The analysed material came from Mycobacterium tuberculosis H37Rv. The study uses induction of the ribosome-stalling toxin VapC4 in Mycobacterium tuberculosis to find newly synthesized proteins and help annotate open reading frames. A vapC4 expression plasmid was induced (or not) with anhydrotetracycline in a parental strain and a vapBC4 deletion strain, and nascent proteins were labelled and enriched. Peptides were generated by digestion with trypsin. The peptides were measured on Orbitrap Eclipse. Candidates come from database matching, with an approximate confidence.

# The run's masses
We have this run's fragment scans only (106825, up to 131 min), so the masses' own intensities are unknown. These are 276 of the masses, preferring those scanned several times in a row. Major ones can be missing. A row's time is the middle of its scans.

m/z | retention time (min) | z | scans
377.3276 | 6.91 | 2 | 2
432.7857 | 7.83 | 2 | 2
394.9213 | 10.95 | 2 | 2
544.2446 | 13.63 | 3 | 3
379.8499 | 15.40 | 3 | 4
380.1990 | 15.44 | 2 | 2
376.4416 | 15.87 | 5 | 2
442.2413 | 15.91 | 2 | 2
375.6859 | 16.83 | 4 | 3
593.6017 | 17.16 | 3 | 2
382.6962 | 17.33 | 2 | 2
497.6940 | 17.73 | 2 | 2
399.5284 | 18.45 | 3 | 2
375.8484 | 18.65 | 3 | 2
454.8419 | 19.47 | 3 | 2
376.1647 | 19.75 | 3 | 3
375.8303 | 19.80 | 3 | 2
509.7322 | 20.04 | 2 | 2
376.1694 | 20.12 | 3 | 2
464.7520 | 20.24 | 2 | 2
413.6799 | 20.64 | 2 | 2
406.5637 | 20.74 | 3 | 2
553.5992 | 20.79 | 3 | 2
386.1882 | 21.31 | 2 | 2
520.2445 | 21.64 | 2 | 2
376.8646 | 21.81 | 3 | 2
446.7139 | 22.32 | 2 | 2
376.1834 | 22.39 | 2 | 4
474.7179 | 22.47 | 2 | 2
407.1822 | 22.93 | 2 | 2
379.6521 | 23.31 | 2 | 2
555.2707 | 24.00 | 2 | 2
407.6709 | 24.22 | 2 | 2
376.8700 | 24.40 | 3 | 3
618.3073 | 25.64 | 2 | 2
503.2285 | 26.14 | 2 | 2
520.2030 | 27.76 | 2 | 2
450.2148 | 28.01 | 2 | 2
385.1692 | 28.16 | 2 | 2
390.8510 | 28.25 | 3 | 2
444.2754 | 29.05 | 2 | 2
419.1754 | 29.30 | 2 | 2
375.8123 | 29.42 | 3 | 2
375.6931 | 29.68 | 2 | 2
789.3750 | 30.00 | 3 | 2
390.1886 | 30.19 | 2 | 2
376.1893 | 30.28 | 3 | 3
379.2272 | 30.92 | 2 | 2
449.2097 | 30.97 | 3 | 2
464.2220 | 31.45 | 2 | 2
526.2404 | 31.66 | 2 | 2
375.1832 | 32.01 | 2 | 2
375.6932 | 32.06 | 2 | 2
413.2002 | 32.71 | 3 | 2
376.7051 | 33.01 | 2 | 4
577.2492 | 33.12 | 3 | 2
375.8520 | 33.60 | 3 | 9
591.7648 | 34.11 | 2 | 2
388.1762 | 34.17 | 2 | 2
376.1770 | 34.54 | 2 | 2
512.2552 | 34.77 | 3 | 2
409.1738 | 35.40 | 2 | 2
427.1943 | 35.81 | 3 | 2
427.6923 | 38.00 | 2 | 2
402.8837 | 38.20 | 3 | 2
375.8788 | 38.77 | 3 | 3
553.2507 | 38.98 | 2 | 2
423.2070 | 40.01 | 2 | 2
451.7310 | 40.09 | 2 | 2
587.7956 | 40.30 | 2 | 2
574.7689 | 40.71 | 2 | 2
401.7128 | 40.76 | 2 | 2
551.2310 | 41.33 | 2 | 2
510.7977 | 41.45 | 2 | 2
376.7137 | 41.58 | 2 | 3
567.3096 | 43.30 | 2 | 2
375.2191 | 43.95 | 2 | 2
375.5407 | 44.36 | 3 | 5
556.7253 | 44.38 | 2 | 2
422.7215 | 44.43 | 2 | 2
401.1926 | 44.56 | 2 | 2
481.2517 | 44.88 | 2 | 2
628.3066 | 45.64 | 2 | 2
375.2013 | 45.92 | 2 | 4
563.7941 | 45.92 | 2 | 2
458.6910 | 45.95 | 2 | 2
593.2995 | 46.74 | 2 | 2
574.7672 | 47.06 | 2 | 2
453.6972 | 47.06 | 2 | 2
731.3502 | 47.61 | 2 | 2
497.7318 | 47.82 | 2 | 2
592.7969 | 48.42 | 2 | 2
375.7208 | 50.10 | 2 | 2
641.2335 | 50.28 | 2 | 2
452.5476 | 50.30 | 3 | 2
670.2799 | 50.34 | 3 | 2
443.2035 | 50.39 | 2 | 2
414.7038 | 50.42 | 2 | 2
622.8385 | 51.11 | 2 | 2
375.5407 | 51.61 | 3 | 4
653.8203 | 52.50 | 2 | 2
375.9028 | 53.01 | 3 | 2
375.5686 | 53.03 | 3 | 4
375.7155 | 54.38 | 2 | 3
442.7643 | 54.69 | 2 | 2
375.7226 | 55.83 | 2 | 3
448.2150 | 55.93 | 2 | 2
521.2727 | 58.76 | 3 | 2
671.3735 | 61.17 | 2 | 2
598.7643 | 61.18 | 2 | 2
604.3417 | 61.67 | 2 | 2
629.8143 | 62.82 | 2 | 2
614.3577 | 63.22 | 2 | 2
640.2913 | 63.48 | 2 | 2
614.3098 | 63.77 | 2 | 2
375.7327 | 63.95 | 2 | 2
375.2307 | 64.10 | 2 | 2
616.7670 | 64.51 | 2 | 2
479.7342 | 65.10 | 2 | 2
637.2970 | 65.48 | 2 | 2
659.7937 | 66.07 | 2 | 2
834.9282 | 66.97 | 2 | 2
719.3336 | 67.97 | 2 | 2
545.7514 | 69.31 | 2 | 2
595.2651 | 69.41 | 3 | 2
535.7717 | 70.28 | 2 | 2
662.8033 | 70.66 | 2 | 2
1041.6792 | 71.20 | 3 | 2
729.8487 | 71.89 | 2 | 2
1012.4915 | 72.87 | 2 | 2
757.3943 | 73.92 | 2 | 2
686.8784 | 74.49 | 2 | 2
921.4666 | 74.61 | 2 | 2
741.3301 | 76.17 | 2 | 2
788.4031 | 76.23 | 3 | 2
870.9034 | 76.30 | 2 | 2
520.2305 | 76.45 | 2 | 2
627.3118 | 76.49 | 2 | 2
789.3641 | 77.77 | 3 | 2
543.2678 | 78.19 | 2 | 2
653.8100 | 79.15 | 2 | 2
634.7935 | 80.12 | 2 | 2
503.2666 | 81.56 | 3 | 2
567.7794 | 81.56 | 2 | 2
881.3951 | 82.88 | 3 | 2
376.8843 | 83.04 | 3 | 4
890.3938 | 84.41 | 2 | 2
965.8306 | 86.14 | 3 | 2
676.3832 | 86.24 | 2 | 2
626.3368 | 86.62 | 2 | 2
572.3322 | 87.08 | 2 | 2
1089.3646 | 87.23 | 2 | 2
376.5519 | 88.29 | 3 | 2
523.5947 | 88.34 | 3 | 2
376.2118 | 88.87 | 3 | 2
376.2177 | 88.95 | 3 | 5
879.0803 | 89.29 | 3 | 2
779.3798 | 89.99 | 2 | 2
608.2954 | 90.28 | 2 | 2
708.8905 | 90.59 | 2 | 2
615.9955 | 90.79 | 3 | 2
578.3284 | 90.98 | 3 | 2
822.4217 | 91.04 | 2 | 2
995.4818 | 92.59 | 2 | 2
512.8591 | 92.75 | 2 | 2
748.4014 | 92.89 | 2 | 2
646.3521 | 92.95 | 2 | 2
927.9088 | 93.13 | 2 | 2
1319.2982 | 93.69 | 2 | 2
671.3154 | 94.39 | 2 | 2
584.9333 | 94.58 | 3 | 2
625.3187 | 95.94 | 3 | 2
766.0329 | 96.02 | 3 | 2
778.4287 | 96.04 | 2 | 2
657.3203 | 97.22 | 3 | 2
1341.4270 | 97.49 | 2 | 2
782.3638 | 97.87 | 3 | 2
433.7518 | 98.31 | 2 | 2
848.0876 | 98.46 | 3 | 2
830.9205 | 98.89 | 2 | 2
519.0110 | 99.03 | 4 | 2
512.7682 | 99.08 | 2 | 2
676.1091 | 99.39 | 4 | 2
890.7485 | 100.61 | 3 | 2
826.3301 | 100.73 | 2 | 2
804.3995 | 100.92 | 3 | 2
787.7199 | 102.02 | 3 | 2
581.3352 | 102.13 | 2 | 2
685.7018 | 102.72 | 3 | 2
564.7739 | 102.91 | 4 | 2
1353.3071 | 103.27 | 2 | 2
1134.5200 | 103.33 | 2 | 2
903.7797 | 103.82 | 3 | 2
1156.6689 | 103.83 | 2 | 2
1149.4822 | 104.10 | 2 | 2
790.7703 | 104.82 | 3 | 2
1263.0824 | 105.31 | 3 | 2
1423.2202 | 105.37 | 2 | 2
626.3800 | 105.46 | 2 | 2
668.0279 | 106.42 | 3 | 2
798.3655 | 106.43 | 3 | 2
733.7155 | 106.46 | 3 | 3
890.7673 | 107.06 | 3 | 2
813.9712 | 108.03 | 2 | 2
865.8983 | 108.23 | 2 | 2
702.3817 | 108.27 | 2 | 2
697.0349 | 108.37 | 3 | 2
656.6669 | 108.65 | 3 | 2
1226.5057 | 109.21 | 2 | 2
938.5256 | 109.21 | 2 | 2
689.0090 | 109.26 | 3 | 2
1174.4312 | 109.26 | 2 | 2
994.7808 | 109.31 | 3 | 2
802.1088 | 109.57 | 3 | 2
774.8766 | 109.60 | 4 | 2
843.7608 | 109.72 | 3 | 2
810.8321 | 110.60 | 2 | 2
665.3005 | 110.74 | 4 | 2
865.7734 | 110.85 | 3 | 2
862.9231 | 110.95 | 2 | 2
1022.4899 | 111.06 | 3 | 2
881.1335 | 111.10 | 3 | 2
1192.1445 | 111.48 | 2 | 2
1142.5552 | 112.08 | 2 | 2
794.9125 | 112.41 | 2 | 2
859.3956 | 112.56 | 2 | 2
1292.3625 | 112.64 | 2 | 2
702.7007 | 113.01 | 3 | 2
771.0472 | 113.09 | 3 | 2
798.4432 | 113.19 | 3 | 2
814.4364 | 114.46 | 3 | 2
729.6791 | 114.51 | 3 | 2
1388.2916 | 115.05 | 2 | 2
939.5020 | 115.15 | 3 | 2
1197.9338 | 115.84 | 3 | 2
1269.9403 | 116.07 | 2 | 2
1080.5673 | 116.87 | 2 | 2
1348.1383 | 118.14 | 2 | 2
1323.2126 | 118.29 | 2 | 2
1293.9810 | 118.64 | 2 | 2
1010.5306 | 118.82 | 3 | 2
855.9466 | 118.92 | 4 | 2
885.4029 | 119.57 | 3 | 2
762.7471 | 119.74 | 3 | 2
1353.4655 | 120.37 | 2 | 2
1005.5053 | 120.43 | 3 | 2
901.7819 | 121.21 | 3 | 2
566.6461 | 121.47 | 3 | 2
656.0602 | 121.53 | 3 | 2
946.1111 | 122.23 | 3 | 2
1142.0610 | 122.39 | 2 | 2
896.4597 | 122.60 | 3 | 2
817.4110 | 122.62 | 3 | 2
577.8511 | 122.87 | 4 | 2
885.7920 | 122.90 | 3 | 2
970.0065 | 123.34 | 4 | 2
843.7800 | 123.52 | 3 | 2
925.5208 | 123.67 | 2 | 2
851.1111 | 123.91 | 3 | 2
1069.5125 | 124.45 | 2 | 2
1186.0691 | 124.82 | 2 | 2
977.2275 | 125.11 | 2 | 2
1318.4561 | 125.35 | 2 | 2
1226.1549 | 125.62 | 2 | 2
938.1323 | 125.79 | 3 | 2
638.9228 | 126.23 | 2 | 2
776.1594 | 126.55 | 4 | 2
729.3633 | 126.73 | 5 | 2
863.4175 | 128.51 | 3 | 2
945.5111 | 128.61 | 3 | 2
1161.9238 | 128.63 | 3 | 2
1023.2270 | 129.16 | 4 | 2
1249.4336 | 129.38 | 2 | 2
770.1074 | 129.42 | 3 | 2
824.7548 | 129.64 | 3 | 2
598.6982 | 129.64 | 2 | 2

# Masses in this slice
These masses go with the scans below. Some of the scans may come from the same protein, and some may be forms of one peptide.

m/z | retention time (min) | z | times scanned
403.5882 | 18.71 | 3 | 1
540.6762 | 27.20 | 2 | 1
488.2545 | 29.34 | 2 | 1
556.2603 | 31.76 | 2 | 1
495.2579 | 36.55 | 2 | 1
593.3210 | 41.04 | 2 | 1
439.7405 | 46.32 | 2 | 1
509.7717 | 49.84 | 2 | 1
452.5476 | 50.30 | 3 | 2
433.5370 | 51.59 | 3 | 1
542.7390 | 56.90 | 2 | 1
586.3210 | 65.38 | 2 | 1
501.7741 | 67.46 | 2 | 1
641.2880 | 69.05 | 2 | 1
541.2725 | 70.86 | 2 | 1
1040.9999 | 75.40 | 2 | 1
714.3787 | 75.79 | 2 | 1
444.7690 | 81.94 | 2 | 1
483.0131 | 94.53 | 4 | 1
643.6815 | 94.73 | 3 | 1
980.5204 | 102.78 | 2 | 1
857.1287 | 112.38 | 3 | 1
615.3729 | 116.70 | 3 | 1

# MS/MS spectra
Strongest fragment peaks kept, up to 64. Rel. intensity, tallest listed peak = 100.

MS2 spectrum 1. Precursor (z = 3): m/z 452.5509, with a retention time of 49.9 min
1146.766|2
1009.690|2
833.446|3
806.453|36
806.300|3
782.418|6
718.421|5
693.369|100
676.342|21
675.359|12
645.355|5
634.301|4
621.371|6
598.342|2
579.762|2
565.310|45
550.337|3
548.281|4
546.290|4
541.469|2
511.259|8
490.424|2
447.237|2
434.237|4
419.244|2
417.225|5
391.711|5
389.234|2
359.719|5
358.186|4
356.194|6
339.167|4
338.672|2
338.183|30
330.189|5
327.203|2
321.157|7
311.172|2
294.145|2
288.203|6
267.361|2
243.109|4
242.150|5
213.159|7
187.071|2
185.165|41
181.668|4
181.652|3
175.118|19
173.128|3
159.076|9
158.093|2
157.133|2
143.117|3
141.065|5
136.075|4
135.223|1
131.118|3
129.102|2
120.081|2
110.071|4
Peak identities: 110.071: Imm-H, 158.093: y_1-NH3, 159.076: a_2, 175.118: y_1, 187.071: b_2, 288.203: y_2, 391.711: y_6 2+, 511.259: y_8-NH3 2+, 546.290: y_4, 645.355: y_5, 782.418: y_6
Candidate: DAMQQHVEELR
How sure: fairly high

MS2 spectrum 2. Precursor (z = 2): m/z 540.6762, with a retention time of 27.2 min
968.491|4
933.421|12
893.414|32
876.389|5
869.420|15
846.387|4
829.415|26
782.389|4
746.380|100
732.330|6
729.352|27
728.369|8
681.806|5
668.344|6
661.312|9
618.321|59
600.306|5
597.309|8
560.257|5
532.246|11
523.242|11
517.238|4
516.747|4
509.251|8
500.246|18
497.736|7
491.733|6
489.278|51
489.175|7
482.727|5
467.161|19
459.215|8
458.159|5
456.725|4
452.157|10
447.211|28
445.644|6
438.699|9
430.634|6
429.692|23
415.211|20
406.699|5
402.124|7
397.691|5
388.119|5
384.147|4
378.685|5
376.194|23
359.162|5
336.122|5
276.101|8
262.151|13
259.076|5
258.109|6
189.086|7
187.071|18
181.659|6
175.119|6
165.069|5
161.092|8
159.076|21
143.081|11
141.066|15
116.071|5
Peak identities: none made
Candidate: no reliable match
A peptide near this m/z would explain some peaks: STM[+15.9949]QELNSR, charge 2, m/z 541.25; its peaks: 175.119: y_1, 189.086: b_2, 262.151: y_2, 336.122: b_3, 376.194: y_3, 489.278: y_4, 618.321: y_5, 746.380: y_6, 893.414: y_7

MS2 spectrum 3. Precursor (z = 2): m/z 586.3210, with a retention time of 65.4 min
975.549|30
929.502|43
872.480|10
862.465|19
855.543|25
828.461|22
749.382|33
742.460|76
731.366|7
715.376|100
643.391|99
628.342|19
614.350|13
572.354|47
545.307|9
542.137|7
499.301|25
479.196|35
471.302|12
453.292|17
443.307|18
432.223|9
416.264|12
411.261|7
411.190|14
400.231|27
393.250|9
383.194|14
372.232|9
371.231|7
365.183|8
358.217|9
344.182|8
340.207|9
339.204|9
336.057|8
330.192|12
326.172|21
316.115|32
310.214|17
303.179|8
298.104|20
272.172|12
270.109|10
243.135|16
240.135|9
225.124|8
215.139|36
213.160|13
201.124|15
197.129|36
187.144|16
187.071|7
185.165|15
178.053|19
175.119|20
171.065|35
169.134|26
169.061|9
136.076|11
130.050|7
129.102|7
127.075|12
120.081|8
Peak identities: 175.119: y_1, 215.139: a_2, 225.124: b_2-H2O, 243.135: b_2, 272.172: y_2, 326.172: b_3-H2O, 344.182: b_3, 400.231: y_4, 499.301: y_5, 628.342: y_6, 715.376: y_7, 828.461: y_8, 929.502: y_9
Candidate: ELTISEVGAPR
How sure: high
Likely interfering peptide: EGEIVAGVIQR, charge 2, m/z 585.83; its peaks: 187.071: b_2, 303.179: y_2, 316.115: b_3, 416.264: y_3, 572.354: y_5, 643.391: y_6, 742.460: y_7, 855.543: y_8

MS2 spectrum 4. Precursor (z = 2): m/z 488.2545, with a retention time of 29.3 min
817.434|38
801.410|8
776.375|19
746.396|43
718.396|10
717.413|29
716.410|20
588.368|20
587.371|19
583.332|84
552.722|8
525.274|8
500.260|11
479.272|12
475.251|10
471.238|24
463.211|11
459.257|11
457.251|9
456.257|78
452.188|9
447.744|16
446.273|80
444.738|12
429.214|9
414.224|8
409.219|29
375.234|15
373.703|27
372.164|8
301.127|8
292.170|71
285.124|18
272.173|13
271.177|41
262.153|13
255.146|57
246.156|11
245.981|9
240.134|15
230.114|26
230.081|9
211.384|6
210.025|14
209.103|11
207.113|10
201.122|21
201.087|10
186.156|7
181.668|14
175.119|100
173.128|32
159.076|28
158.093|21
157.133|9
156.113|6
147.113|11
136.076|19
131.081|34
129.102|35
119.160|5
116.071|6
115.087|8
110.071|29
Peak identities: 110.071: Imm-H, 131.081: a_2, 136.076: Imm-Y, 158.093: y_1-NH3, 159.076: b_2, 173.128: int(LS-CO), 175.119: y_1, 201.122: int(LS), 209.103: int(HA), 230.114: b_3, 262.153: y_2, 292.170: y_5 2+, 301.127: int(YH), 372.164: int(AYH), 373.703: y_6 2+, 375.234: y_3, 409.219: y_7 2+, 444.738: y_8 2+, 446.273: y_4, 583.332: y_5, 746.396: y_6, 817.434: y_7
Candidate: SAAYHALSR
How sure: high

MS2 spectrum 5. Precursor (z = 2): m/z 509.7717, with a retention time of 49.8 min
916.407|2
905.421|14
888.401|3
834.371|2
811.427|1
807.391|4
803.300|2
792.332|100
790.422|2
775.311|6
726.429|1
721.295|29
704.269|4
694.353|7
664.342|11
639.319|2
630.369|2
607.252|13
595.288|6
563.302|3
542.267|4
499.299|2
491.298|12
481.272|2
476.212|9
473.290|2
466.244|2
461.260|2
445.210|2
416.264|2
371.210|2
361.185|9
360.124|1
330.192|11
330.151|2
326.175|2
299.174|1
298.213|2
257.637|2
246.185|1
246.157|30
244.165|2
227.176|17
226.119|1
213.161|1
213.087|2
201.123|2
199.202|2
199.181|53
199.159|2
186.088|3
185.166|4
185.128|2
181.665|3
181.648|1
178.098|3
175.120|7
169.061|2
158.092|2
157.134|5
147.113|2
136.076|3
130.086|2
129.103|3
Peak identities: 158.092: y_1-NH3, 175.120: y_1, 201.123: a_2, 246.157: y_2, 416.264: y_4, 499.299: y_5-CH4SO, 563.302: y_5, 726.429: y_7-CH4SO, 790.422: y_7
Candidate: LDNLM[+15.9949]AVAR
How sure: fairly high
Likely interfering peptide: LLANMDDAR, charge 2, m/z 509.75; its peaks: 227.176: b_2, 298.213: b_3, 361.185: y_3, 476.212: y_4, 607.252: y_5, 721.295: y_6, 792.332: y_7, 905.421: y_8

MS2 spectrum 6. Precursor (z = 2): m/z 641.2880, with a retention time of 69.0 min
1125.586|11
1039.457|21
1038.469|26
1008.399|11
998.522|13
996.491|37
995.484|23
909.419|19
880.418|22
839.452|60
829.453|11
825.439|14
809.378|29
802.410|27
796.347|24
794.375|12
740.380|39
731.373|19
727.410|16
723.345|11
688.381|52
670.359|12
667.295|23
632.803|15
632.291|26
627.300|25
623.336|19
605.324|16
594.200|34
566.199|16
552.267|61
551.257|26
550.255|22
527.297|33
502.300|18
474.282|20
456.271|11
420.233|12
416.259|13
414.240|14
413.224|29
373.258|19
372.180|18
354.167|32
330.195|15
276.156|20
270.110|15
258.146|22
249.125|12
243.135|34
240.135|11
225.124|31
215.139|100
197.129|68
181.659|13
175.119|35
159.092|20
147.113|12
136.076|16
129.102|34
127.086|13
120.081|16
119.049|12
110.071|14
Peak identities: 110.071: Imm-H, 159.092: Imm-W, 175.119: y_1, 373.258: y_3, 413.224: y_6 2+, 502.300: y_4, 594.200: b_5, 632.291: precursor-H2O 2+, 688.381: y_5, 825.439: y_6, 1008.399: b_8
Candidate: C[+39.9949]PSEHWEVVR
How sure: medium

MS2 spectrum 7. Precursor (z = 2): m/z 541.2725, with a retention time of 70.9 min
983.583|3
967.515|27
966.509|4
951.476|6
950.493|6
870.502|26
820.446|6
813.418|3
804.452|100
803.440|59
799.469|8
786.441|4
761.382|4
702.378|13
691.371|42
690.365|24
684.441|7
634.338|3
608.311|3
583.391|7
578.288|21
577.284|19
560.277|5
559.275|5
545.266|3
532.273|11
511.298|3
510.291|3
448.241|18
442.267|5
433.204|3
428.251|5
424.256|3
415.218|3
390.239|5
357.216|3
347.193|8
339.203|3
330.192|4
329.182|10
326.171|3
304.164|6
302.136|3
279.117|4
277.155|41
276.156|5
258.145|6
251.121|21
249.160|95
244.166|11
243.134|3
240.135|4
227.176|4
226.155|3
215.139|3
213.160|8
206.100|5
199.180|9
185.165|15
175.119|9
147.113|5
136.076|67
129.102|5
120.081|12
Peak identities: 120.081: Imm-F, 175.119: y_1, 251.121: a_2, 279.117: b_2, 304.164: y_2, 433.204: y_3, 532.273: y_4, 702.378: y_6, 950.493: y_8
Candidate: MFTGIVEER
How sure: high
Likely interfering peptide: LYLIETAEK, charge 2, m/z 540.30; its peaks: 147.113: y_1, 276.156: y_2, 277.155: b_2, 347.193: y_3, 390.239: b_3, 448.241: y_4, 577.284: y_5, 690.365: y_6, 804.452: b_7, 966.509: y_8

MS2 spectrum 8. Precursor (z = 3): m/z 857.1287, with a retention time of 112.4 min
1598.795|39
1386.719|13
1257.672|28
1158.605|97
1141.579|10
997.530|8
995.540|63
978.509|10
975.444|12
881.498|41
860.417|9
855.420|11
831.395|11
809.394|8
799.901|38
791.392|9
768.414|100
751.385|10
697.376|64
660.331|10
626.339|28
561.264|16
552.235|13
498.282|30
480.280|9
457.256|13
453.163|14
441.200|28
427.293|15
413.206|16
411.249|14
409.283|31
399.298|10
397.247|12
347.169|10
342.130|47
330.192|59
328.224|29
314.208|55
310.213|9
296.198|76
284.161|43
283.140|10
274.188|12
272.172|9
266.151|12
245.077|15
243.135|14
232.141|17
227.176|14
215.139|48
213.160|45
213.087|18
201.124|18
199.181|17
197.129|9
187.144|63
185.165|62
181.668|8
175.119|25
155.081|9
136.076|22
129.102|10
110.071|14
Peak identities: none made
Candidate: unknown
A peptide near this m/z would explain some peaks: LVTLLSTIEPDEVYNLAAQSHVR, charge 3, m/z 856.79; its peaks: 175.119: y_1, 213.160: b_2, 274.188: y_2, 314.208: b_3, 411.249: y_3, 427.293: b_4, 498.282: y_4, 626.339: y_5, 697.376: y_6, 768.414: y_7, 881.498: y_8, 995.540: y_9, 1158.605: y_10, 1257.672: y_11, 1386.719: y_12, 1598.795: y_14

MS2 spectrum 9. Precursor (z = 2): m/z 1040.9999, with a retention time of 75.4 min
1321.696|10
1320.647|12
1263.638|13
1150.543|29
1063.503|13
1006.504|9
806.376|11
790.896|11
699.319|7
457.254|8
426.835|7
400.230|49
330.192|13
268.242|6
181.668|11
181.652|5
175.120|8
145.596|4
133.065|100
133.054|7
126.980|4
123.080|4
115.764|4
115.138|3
Peak identities: 175.120: y_1, 400.230: y_3, 790.896: y_15 2+, 806.376: y_7, 1006.504: y_9, 1063.503: y_10, 1150.543: y_11, 1263.638: y_12, 1320.647: y_13
Candidate: IANDSPYGLSGTVYGADPQR
How sure: fairly high

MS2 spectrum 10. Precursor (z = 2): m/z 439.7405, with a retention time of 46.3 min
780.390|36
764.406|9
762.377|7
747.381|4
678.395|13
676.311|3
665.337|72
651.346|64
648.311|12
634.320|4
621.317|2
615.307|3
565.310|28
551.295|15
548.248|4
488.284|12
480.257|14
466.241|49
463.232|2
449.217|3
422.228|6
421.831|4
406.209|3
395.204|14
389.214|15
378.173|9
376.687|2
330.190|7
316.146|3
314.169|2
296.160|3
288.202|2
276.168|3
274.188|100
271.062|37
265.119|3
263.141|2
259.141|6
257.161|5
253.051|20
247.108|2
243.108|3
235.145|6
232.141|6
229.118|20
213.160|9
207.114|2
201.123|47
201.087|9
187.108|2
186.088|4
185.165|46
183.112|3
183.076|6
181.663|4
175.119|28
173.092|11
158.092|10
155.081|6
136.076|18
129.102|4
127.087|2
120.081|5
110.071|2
Peak identities: 136.076: Imm-Y, 158.092: y_1-NH3, 173.092: a_2, 175.119: y_1, 183.076: b_2-H2O, 201.087: b_2, 232.141: y_2, 296.160: b_3-H2O, 314.169: b_3, 378.173: y_3-NH3, 395.204: y_3, 449.217: y_4-NH3, 466.241: y_4, 565.310: y_5, 678.395: y_6
Candidate: EALVAYGR
How sure: high
Likely interfering peptide: LVNAGFTR, charge 2, m/z 439.25; its peaks: 213.160: b_2, 276.168: y_2, 480.257: y_4, 551.295: y_5, 665.337: y_6, 764.406: y_7

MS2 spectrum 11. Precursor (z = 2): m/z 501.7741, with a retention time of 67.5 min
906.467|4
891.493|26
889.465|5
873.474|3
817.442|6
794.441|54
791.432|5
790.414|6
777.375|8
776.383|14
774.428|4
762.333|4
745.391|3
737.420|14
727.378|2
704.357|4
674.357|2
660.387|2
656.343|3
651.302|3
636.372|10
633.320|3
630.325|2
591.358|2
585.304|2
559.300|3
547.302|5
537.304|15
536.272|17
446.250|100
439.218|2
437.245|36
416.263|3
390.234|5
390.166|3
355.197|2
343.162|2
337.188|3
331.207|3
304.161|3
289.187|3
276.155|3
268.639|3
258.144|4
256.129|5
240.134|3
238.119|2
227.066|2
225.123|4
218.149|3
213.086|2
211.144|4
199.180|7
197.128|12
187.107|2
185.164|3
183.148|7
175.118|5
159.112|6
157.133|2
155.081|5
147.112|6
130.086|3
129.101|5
Relative to scan 5, this peptide measures about 16.00 Da lighter. Recurring here: scan 5's y_1 and y_4. Shifted by that mass: that scan's y_5 to 547.302, y_7 to 774.428.
Peak identities: 175.118: y_1, 343.162: b_3, 416.263: y_4, 439.218: b_4-NH3, 547.302: y_5, 660.387: y_6, 774.428: y_7, 889.465: y_8
Candidate: LDNLMAVAR
How sure: fairly high

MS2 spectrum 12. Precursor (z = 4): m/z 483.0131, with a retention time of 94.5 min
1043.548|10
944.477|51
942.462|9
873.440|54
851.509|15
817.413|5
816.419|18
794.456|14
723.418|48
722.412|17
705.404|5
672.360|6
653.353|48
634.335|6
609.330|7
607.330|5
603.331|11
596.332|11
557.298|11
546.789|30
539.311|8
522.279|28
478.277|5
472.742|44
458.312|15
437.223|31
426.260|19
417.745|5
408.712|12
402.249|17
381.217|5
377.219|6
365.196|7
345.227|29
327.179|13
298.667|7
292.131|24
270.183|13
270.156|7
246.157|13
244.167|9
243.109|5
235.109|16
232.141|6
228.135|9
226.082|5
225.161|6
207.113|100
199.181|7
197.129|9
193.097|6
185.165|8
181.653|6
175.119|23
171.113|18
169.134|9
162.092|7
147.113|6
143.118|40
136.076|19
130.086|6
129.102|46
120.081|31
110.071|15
Peak identities: 110.071: Imm-H, 143.118: a_2, 171.113: b_2, 175.119: y_1, 228.135: b_3, 246.157: y_2, 345.227: y_3, 365.196: b_4, 458.312: y_4, 478.277: b_5, 522.279: y_15 3+, 557.298: b_11 2+, 634.335: b_13-H2O 2+, 705.404: b_7
Candidate: LGGHIVQGHVDATGEIVAR
How sure: high
Likely interfering peptide: SFGIVAGYGGHGIGR, charge 3, m/z 483.25; its peaks: 232.141: y_2, 235.109: b_2, 292.131: b_3, 402.249: y_4, 596.332: y_6, 653.353: y_7, 873.440: y_9, 944.477: y_10, 1043.548: y_11

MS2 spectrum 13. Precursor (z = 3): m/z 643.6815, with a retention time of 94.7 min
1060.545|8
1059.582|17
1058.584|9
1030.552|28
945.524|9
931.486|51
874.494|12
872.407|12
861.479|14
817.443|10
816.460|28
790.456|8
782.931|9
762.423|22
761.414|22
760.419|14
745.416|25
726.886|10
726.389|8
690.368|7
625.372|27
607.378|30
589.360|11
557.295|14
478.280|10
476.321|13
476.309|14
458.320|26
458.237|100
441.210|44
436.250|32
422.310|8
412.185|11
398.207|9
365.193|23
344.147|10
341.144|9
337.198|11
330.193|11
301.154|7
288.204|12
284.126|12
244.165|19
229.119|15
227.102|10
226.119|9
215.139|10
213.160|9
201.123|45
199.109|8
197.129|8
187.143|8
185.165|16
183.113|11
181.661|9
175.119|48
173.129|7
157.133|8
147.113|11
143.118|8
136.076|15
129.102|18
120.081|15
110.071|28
The same neutral mass as scan 12, in a different charge state and at about the same time. Recurring here: that scan's b_4, b_5, b_11 2+ and y_1.
Peak identities: 110.071: Imm-H, 143.118: a_2, 175.119: y_1, 337.198: a_4, 365.193: b_4, 478.280: b_5, 557.295: b_11 2+, 726.389: y_14 2+, 726.886: y_14 2+ M+1, 745.416: y_7, 762.423: b_8, 782.931: y_15 2+, 816.460: y_8, 931.486: y_9, 1030.552: y_10
Candidate: LGGHIVQGHVDATGEIVAR
How sure: fairly high

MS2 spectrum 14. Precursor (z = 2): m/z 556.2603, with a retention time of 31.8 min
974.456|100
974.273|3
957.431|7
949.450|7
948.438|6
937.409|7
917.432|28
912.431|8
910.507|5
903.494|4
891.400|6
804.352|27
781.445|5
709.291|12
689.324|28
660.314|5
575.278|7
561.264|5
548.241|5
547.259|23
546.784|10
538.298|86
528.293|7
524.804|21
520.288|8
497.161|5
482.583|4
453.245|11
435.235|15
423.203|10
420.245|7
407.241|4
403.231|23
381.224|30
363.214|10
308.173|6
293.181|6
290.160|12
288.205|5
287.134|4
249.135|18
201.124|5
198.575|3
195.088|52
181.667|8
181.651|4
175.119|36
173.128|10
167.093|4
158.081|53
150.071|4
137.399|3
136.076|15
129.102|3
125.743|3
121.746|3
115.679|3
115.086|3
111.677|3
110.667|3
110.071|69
Peak identities: 110.071: Imm-H, 167.093: a_2, 175.119: y_1, 195.088: b_2, 290.160: b_3-H2O, 308.173: b_3, 403.231: y_3, 423.203: b_4, 547.259: precursor-H2O 2+, 575.278: y_5, 689.324: y_6, 709.291: b_7, 804.352: y_7, 917.432: y_8, 937.409: b_9, 957.431: y_9-NH3, 974.456: y_9
Candidate: HGLDNGDLDR
How sure: high

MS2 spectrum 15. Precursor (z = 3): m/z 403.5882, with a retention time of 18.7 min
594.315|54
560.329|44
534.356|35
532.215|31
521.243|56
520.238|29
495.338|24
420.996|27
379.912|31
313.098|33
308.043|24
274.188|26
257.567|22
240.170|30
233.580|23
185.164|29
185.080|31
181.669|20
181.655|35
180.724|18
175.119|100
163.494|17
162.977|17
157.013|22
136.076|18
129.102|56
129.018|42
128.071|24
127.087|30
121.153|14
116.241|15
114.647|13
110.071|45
Peak identities: none made
Candidate: no reliable match

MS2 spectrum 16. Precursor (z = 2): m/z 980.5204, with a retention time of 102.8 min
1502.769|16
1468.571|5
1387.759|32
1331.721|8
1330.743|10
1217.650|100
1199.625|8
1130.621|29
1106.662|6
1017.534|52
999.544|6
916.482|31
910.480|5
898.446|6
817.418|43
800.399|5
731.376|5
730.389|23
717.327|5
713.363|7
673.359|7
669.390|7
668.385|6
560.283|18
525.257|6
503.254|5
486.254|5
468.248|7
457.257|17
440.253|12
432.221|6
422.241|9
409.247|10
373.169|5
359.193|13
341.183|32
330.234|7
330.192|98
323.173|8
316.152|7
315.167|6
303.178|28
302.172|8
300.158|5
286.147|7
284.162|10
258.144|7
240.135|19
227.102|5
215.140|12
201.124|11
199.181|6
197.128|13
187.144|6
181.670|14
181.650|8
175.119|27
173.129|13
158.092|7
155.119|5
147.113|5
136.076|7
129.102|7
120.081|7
Peak identities: 158.092: y_1-NH3, 173.129: int(SI-CO), 175.119: y_1, 187.144: int(IT-CO), 197.128: int(IT-H2O), 201.124: int(SI), 215.140: int(IT), 240.135: b_3-H2O, 258.144: b_3, 284.162: int(SIT-H2O), 286.147: y_2-NH3, 302.172: int(SIT), 303.178: y_2, 315.167: int(SGLG), 316.152: int(TVD), 341.183: b_4-H2O, 359.193: b_4, 373.169: int(TVDG), 432.221: y_3, 440.253: b_5-H2O, 503.254: y_4, 560.283: y_5, 673.359: y_6, 713.363: y_7-NH3, 730.389: y_7, 800.399: y_8-NH3, 817.418: y_8, 916.482: y_9, 1017.534: y_10, 1130.621: y_11, 1199.625: y_12-H2O, 1217.650: y_12, 1330.743: y_13, 1387.759: y_14, 1502.769: y_15
Candidate: GSITVDGISLTVSGLGAEQR
How sure: high

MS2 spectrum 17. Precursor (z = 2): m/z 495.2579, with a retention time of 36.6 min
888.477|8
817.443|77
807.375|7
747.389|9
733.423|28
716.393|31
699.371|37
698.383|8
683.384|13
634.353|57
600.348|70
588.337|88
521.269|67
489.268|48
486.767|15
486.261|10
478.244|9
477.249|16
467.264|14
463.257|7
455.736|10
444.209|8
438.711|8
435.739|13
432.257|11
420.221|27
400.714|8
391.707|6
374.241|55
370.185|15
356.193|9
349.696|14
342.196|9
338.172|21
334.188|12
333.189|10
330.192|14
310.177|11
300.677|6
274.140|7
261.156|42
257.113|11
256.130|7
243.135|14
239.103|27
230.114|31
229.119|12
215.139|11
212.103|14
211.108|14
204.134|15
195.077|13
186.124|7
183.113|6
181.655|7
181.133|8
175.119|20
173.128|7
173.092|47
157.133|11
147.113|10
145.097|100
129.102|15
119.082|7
Peak identities: 175.119: y_1, 215.139: a_2, 243.135: b_2, 300.677: y_6 2+, 432.257: y_4, 438.711: y_8 2+, 463.257: precursor-CH4SO 2+, 600.348: y_6, 683.384: y_7-CH4SO, 747.389: y_7
Candidate: IEM[+15.9949]PASVAR
How sure: fairly high
Likely interfering peptide: TATQVDLGGK, charge 2, m/z 495.27; its peaks: 147.113: y_1, 173.092: b_2, 204.134: y_2, 261.156: y_3, 274.140: b_3, 374.241: y_4, 489.268: y_5, 588.337: y_6, 716.393: y_7, 817.443: y_8, 888.477: y_9

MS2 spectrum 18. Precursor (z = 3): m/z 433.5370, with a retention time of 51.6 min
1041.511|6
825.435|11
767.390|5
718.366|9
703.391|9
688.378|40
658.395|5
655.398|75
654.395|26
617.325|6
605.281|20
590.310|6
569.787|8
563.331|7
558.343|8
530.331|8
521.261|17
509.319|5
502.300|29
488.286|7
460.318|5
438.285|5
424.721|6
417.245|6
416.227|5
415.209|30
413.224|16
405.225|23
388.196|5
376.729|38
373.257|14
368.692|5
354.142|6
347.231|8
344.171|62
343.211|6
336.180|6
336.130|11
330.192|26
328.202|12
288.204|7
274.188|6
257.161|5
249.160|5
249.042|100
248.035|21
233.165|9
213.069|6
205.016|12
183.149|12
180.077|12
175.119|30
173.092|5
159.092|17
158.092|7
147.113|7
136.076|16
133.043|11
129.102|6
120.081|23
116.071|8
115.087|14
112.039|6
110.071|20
Peak identities: 110.071: Imm-H, 133.043: a_1, 158.092: y_1-NH3, 159.092: Imm-W, 175.119: y_1, 257.161: y_2-NH3, 274.188: y_2, 336.130: int(SEH-H2O), 336.180: y_5-NH3 2+, 354.142: int(SEH), 373.257: y_3, 413.224: y_6 2+, 502.300: y_4, 521.261: y_8 2+, 569.787: y_9 2+, 688.378: y_5, 825.435: y_6, 1041.511: y_8
Candidate: C[+57.0215]PSEHWEVVR
How sure: high
Likely interfering peptide: RIPAATAEALER, charge 3, m/z 433.25; its peaks: 417.245: y_3, 438.285: b_4, 488.286: y_4, 509.319: b_5, 617.325: y_5

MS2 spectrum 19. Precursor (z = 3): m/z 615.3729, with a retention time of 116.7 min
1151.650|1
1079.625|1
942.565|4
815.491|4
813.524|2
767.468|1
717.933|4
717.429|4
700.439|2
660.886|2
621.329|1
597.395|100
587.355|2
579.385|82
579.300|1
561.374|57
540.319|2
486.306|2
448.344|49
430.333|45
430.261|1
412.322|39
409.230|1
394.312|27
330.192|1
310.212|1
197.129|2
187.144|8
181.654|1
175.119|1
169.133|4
Peak identities: 175.119: y_1, 187.144: a_2, 197.129: b_2-H2O, 486.306: y_4, 540.319: y_9 2+, 587.355: y_5, 660.886: y_12 2+, 700.439: y_6, 717.429: y_13 2+, 717.933: y_13 2+ M+1, 813.524: y_7, 815.491: y_15 2+, 942.565: y_8, 1079.625: y_9
Candidate: TLPVLGLAHELITPTLR
How sure: fairly high

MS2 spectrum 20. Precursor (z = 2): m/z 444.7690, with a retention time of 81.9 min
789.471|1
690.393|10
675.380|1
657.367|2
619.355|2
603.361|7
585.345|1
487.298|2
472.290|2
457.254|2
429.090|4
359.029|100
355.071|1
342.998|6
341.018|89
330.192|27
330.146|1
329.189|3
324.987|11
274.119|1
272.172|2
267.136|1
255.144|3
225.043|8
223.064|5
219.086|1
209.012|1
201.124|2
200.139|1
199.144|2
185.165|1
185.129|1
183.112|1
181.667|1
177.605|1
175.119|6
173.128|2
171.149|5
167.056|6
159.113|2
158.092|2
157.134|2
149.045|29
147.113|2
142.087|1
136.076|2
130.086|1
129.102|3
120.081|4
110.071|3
Peak identities: 120.081: Imm-F, 158.092: y_1-NH3, 171.149: a_2, 175.119: y_1, 199.144: b_2, 255.144: y_2-NH3, 272.172: y_2, 472.290: y_4, 619.355: y_5, 690.393: y_6, 789.471: y_7
Candidate: VVAFSIPR
How sure: fairly high

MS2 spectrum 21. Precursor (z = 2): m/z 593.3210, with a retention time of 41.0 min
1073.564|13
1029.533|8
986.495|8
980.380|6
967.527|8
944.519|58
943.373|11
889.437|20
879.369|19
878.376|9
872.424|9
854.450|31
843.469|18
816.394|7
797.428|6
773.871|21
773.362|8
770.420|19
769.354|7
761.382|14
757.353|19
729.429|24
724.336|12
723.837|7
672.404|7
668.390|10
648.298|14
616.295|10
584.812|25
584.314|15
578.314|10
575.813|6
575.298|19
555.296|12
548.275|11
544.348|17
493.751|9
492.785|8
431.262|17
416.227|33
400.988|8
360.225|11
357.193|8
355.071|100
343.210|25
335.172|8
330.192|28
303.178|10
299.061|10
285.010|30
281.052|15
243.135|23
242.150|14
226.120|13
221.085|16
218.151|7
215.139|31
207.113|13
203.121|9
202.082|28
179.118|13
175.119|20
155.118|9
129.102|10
Peak identities: 175.119: y_1, 202.082: b_2, 343.210: y_6 2+, 416.227: y_4, 492.785: y_9 2+, 555.296: y_5-NH3, 584.314: precursor-H2O 2+, 584.812: precursor-NH3 2+, 668.390: y_6-NH3, 770.420: b_7, 797.428: y_7-NH3, 854.450: y_8-NH3, 967.527: y_9-NH3
Candidate: SNLGELRPGSR
How sure: fairly high

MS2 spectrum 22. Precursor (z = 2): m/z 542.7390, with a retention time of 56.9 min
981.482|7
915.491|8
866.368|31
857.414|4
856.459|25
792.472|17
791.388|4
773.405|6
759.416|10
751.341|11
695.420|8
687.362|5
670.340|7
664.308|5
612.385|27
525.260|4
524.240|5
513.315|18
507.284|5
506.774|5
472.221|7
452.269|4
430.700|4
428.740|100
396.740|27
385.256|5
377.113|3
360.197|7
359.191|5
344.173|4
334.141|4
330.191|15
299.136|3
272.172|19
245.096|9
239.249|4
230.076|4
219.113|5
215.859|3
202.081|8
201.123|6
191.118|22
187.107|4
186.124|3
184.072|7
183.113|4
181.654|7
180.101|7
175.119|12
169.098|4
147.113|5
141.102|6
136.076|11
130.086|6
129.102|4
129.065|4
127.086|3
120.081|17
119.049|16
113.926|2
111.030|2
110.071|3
Peak identities: 120.081: Imm-F, 175.119: y_1, 191.118: a_2, 219.113: b_2, 334.141: b_3, 664.308: y_5, 751.341: y_6, 866.368: y_7
Candidate: AFDSTDWSR
How sure: high
Likely interfering peptide: NDPM[+15.9949]VQIPR, charge 2, m/z 543.27; its peaks: 230.076: b_2, 272.172: y_2, 385.256: y_3, 513.315: y_4, 612.385: y_5, 759.416: y_6

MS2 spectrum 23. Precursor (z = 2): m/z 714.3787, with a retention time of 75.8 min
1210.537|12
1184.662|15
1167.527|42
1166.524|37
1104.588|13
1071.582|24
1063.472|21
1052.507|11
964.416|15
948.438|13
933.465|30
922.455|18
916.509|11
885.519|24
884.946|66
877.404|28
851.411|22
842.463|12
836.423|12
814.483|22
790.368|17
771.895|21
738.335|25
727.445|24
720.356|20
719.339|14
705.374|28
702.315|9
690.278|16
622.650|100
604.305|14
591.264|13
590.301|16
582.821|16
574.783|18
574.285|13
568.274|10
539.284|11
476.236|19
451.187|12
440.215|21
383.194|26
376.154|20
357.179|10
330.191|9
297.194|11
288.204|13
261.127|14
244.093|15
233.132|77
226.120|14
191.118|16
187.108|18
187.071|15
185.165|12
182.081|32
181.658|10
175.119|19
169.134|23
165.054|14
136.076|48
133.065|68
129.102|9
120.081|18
Peak identities: 175.119: y_1, 244.093: b_2, 357.179: b_3, 705.374: precursor-H2O 2+, 727.445: y_7, 814.483: y_8, 885.519: y_9, 1071.582: y_11, 1184.662: y_12
Candidate: QDLGEASPLGIATR
How sure: fairly high
Likely interfering peptide: M[+15.9949]IDEALFDAEEK, charge 2, m/z 713.83; its peaks: 261.127: b_2, 376.154: b_3, 476.236: y_4, 591.264: y_5, 738.335: y_6, 851.411: y_7, 922.455: y_8, 1166.524: y_10

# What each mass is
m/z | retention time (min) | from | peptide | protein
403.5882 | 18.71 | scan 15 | unlabelled | -
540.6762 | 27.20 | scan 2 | unlabelled | -
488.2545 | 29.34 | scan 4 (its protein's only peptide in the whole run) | SAAYHALSR | Conserved protein (O53486) (rests on one peptide)
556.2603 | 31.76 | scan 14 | HGLDNGDLDR | cpsA
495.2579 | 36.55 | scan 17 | IEM[+15.9949]PASVAR | ribE
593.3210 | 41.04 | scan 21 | SNLGELRPGSR | ribE
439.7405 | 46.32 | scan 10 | EALVAYGR | Rv3398c
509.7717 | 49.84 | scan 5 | LDNLM[+15.9949]AVAR | cpsA
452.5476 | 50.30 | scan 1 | DAMQQHVEELR | aldA
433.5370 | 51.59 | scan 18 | C[+57.0215]PSEHWEVVR | ribE
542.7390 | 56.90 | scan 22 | AFDSTDWSR | aldA
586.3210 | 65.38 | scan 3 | ELTISEVGAPR | aldA
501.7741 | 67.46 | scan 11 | LDNLMAVAR | cpsA
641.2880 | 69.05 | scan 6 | C[+39.9949]PSEHWEVVR (uncertain) | ribE, if the peptide is right
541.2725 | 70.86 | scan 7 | MFTGIVEER | ribE
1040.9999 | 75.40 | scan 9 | IANDSPYGLSGTVYGADPQR | aldA
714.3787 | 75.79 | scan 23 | QDLGEASPLGIATR | aldA
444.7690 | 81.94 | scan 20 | VVAFSIPR | cpsA
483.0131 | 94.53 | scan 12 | LGGHIVQGHVDATGEIVAR | ribE
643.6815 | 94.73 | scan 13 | LGGHIVQGHVDATGEIVAR | ribE
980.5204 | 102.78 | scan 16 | GSITVDGISLTVSGLGAEQR | ribE
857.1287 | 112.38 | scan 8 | unlabelled | -
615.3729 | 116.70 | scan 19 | TLPVLGLAHELITPTLR | Rv3398c

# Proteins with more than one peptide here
- Scans 1, 3, 9, 22 and 23: 5 peptides of Probable aldehyde dehydrogenase NAD dependent AldA (Aldehyde dehydrogenase [NAD+]) (aldA, I6X9R9). These scans cover residues 57-65, 79-100, 129-142 and 412-431 of its 489 residues.
- Scans 5, 11, 14 and 20: 3 peptides of Possible conserved protein CpsA (cpsA, O06347). These scans cover residues 124-131, 256-265 and 292-300 of its 512 residues.
- Scans 7, 12, 13, 16, 17, 18 and 21: 6 peptides of Riboflavin synthase (ribE, P9WK35). These scans cover residues 1-9, 71-81, 94-131 and 137-156 of its 201 residues. Scan 6 may belong here too.
- Scans 10 and 19: 2 peptides of (2E,6E)-farnesyl diphosphate synthase (Rv3398c, P9WKH1). These scans cover residues 23-39 and 225-232 of its 359 residues.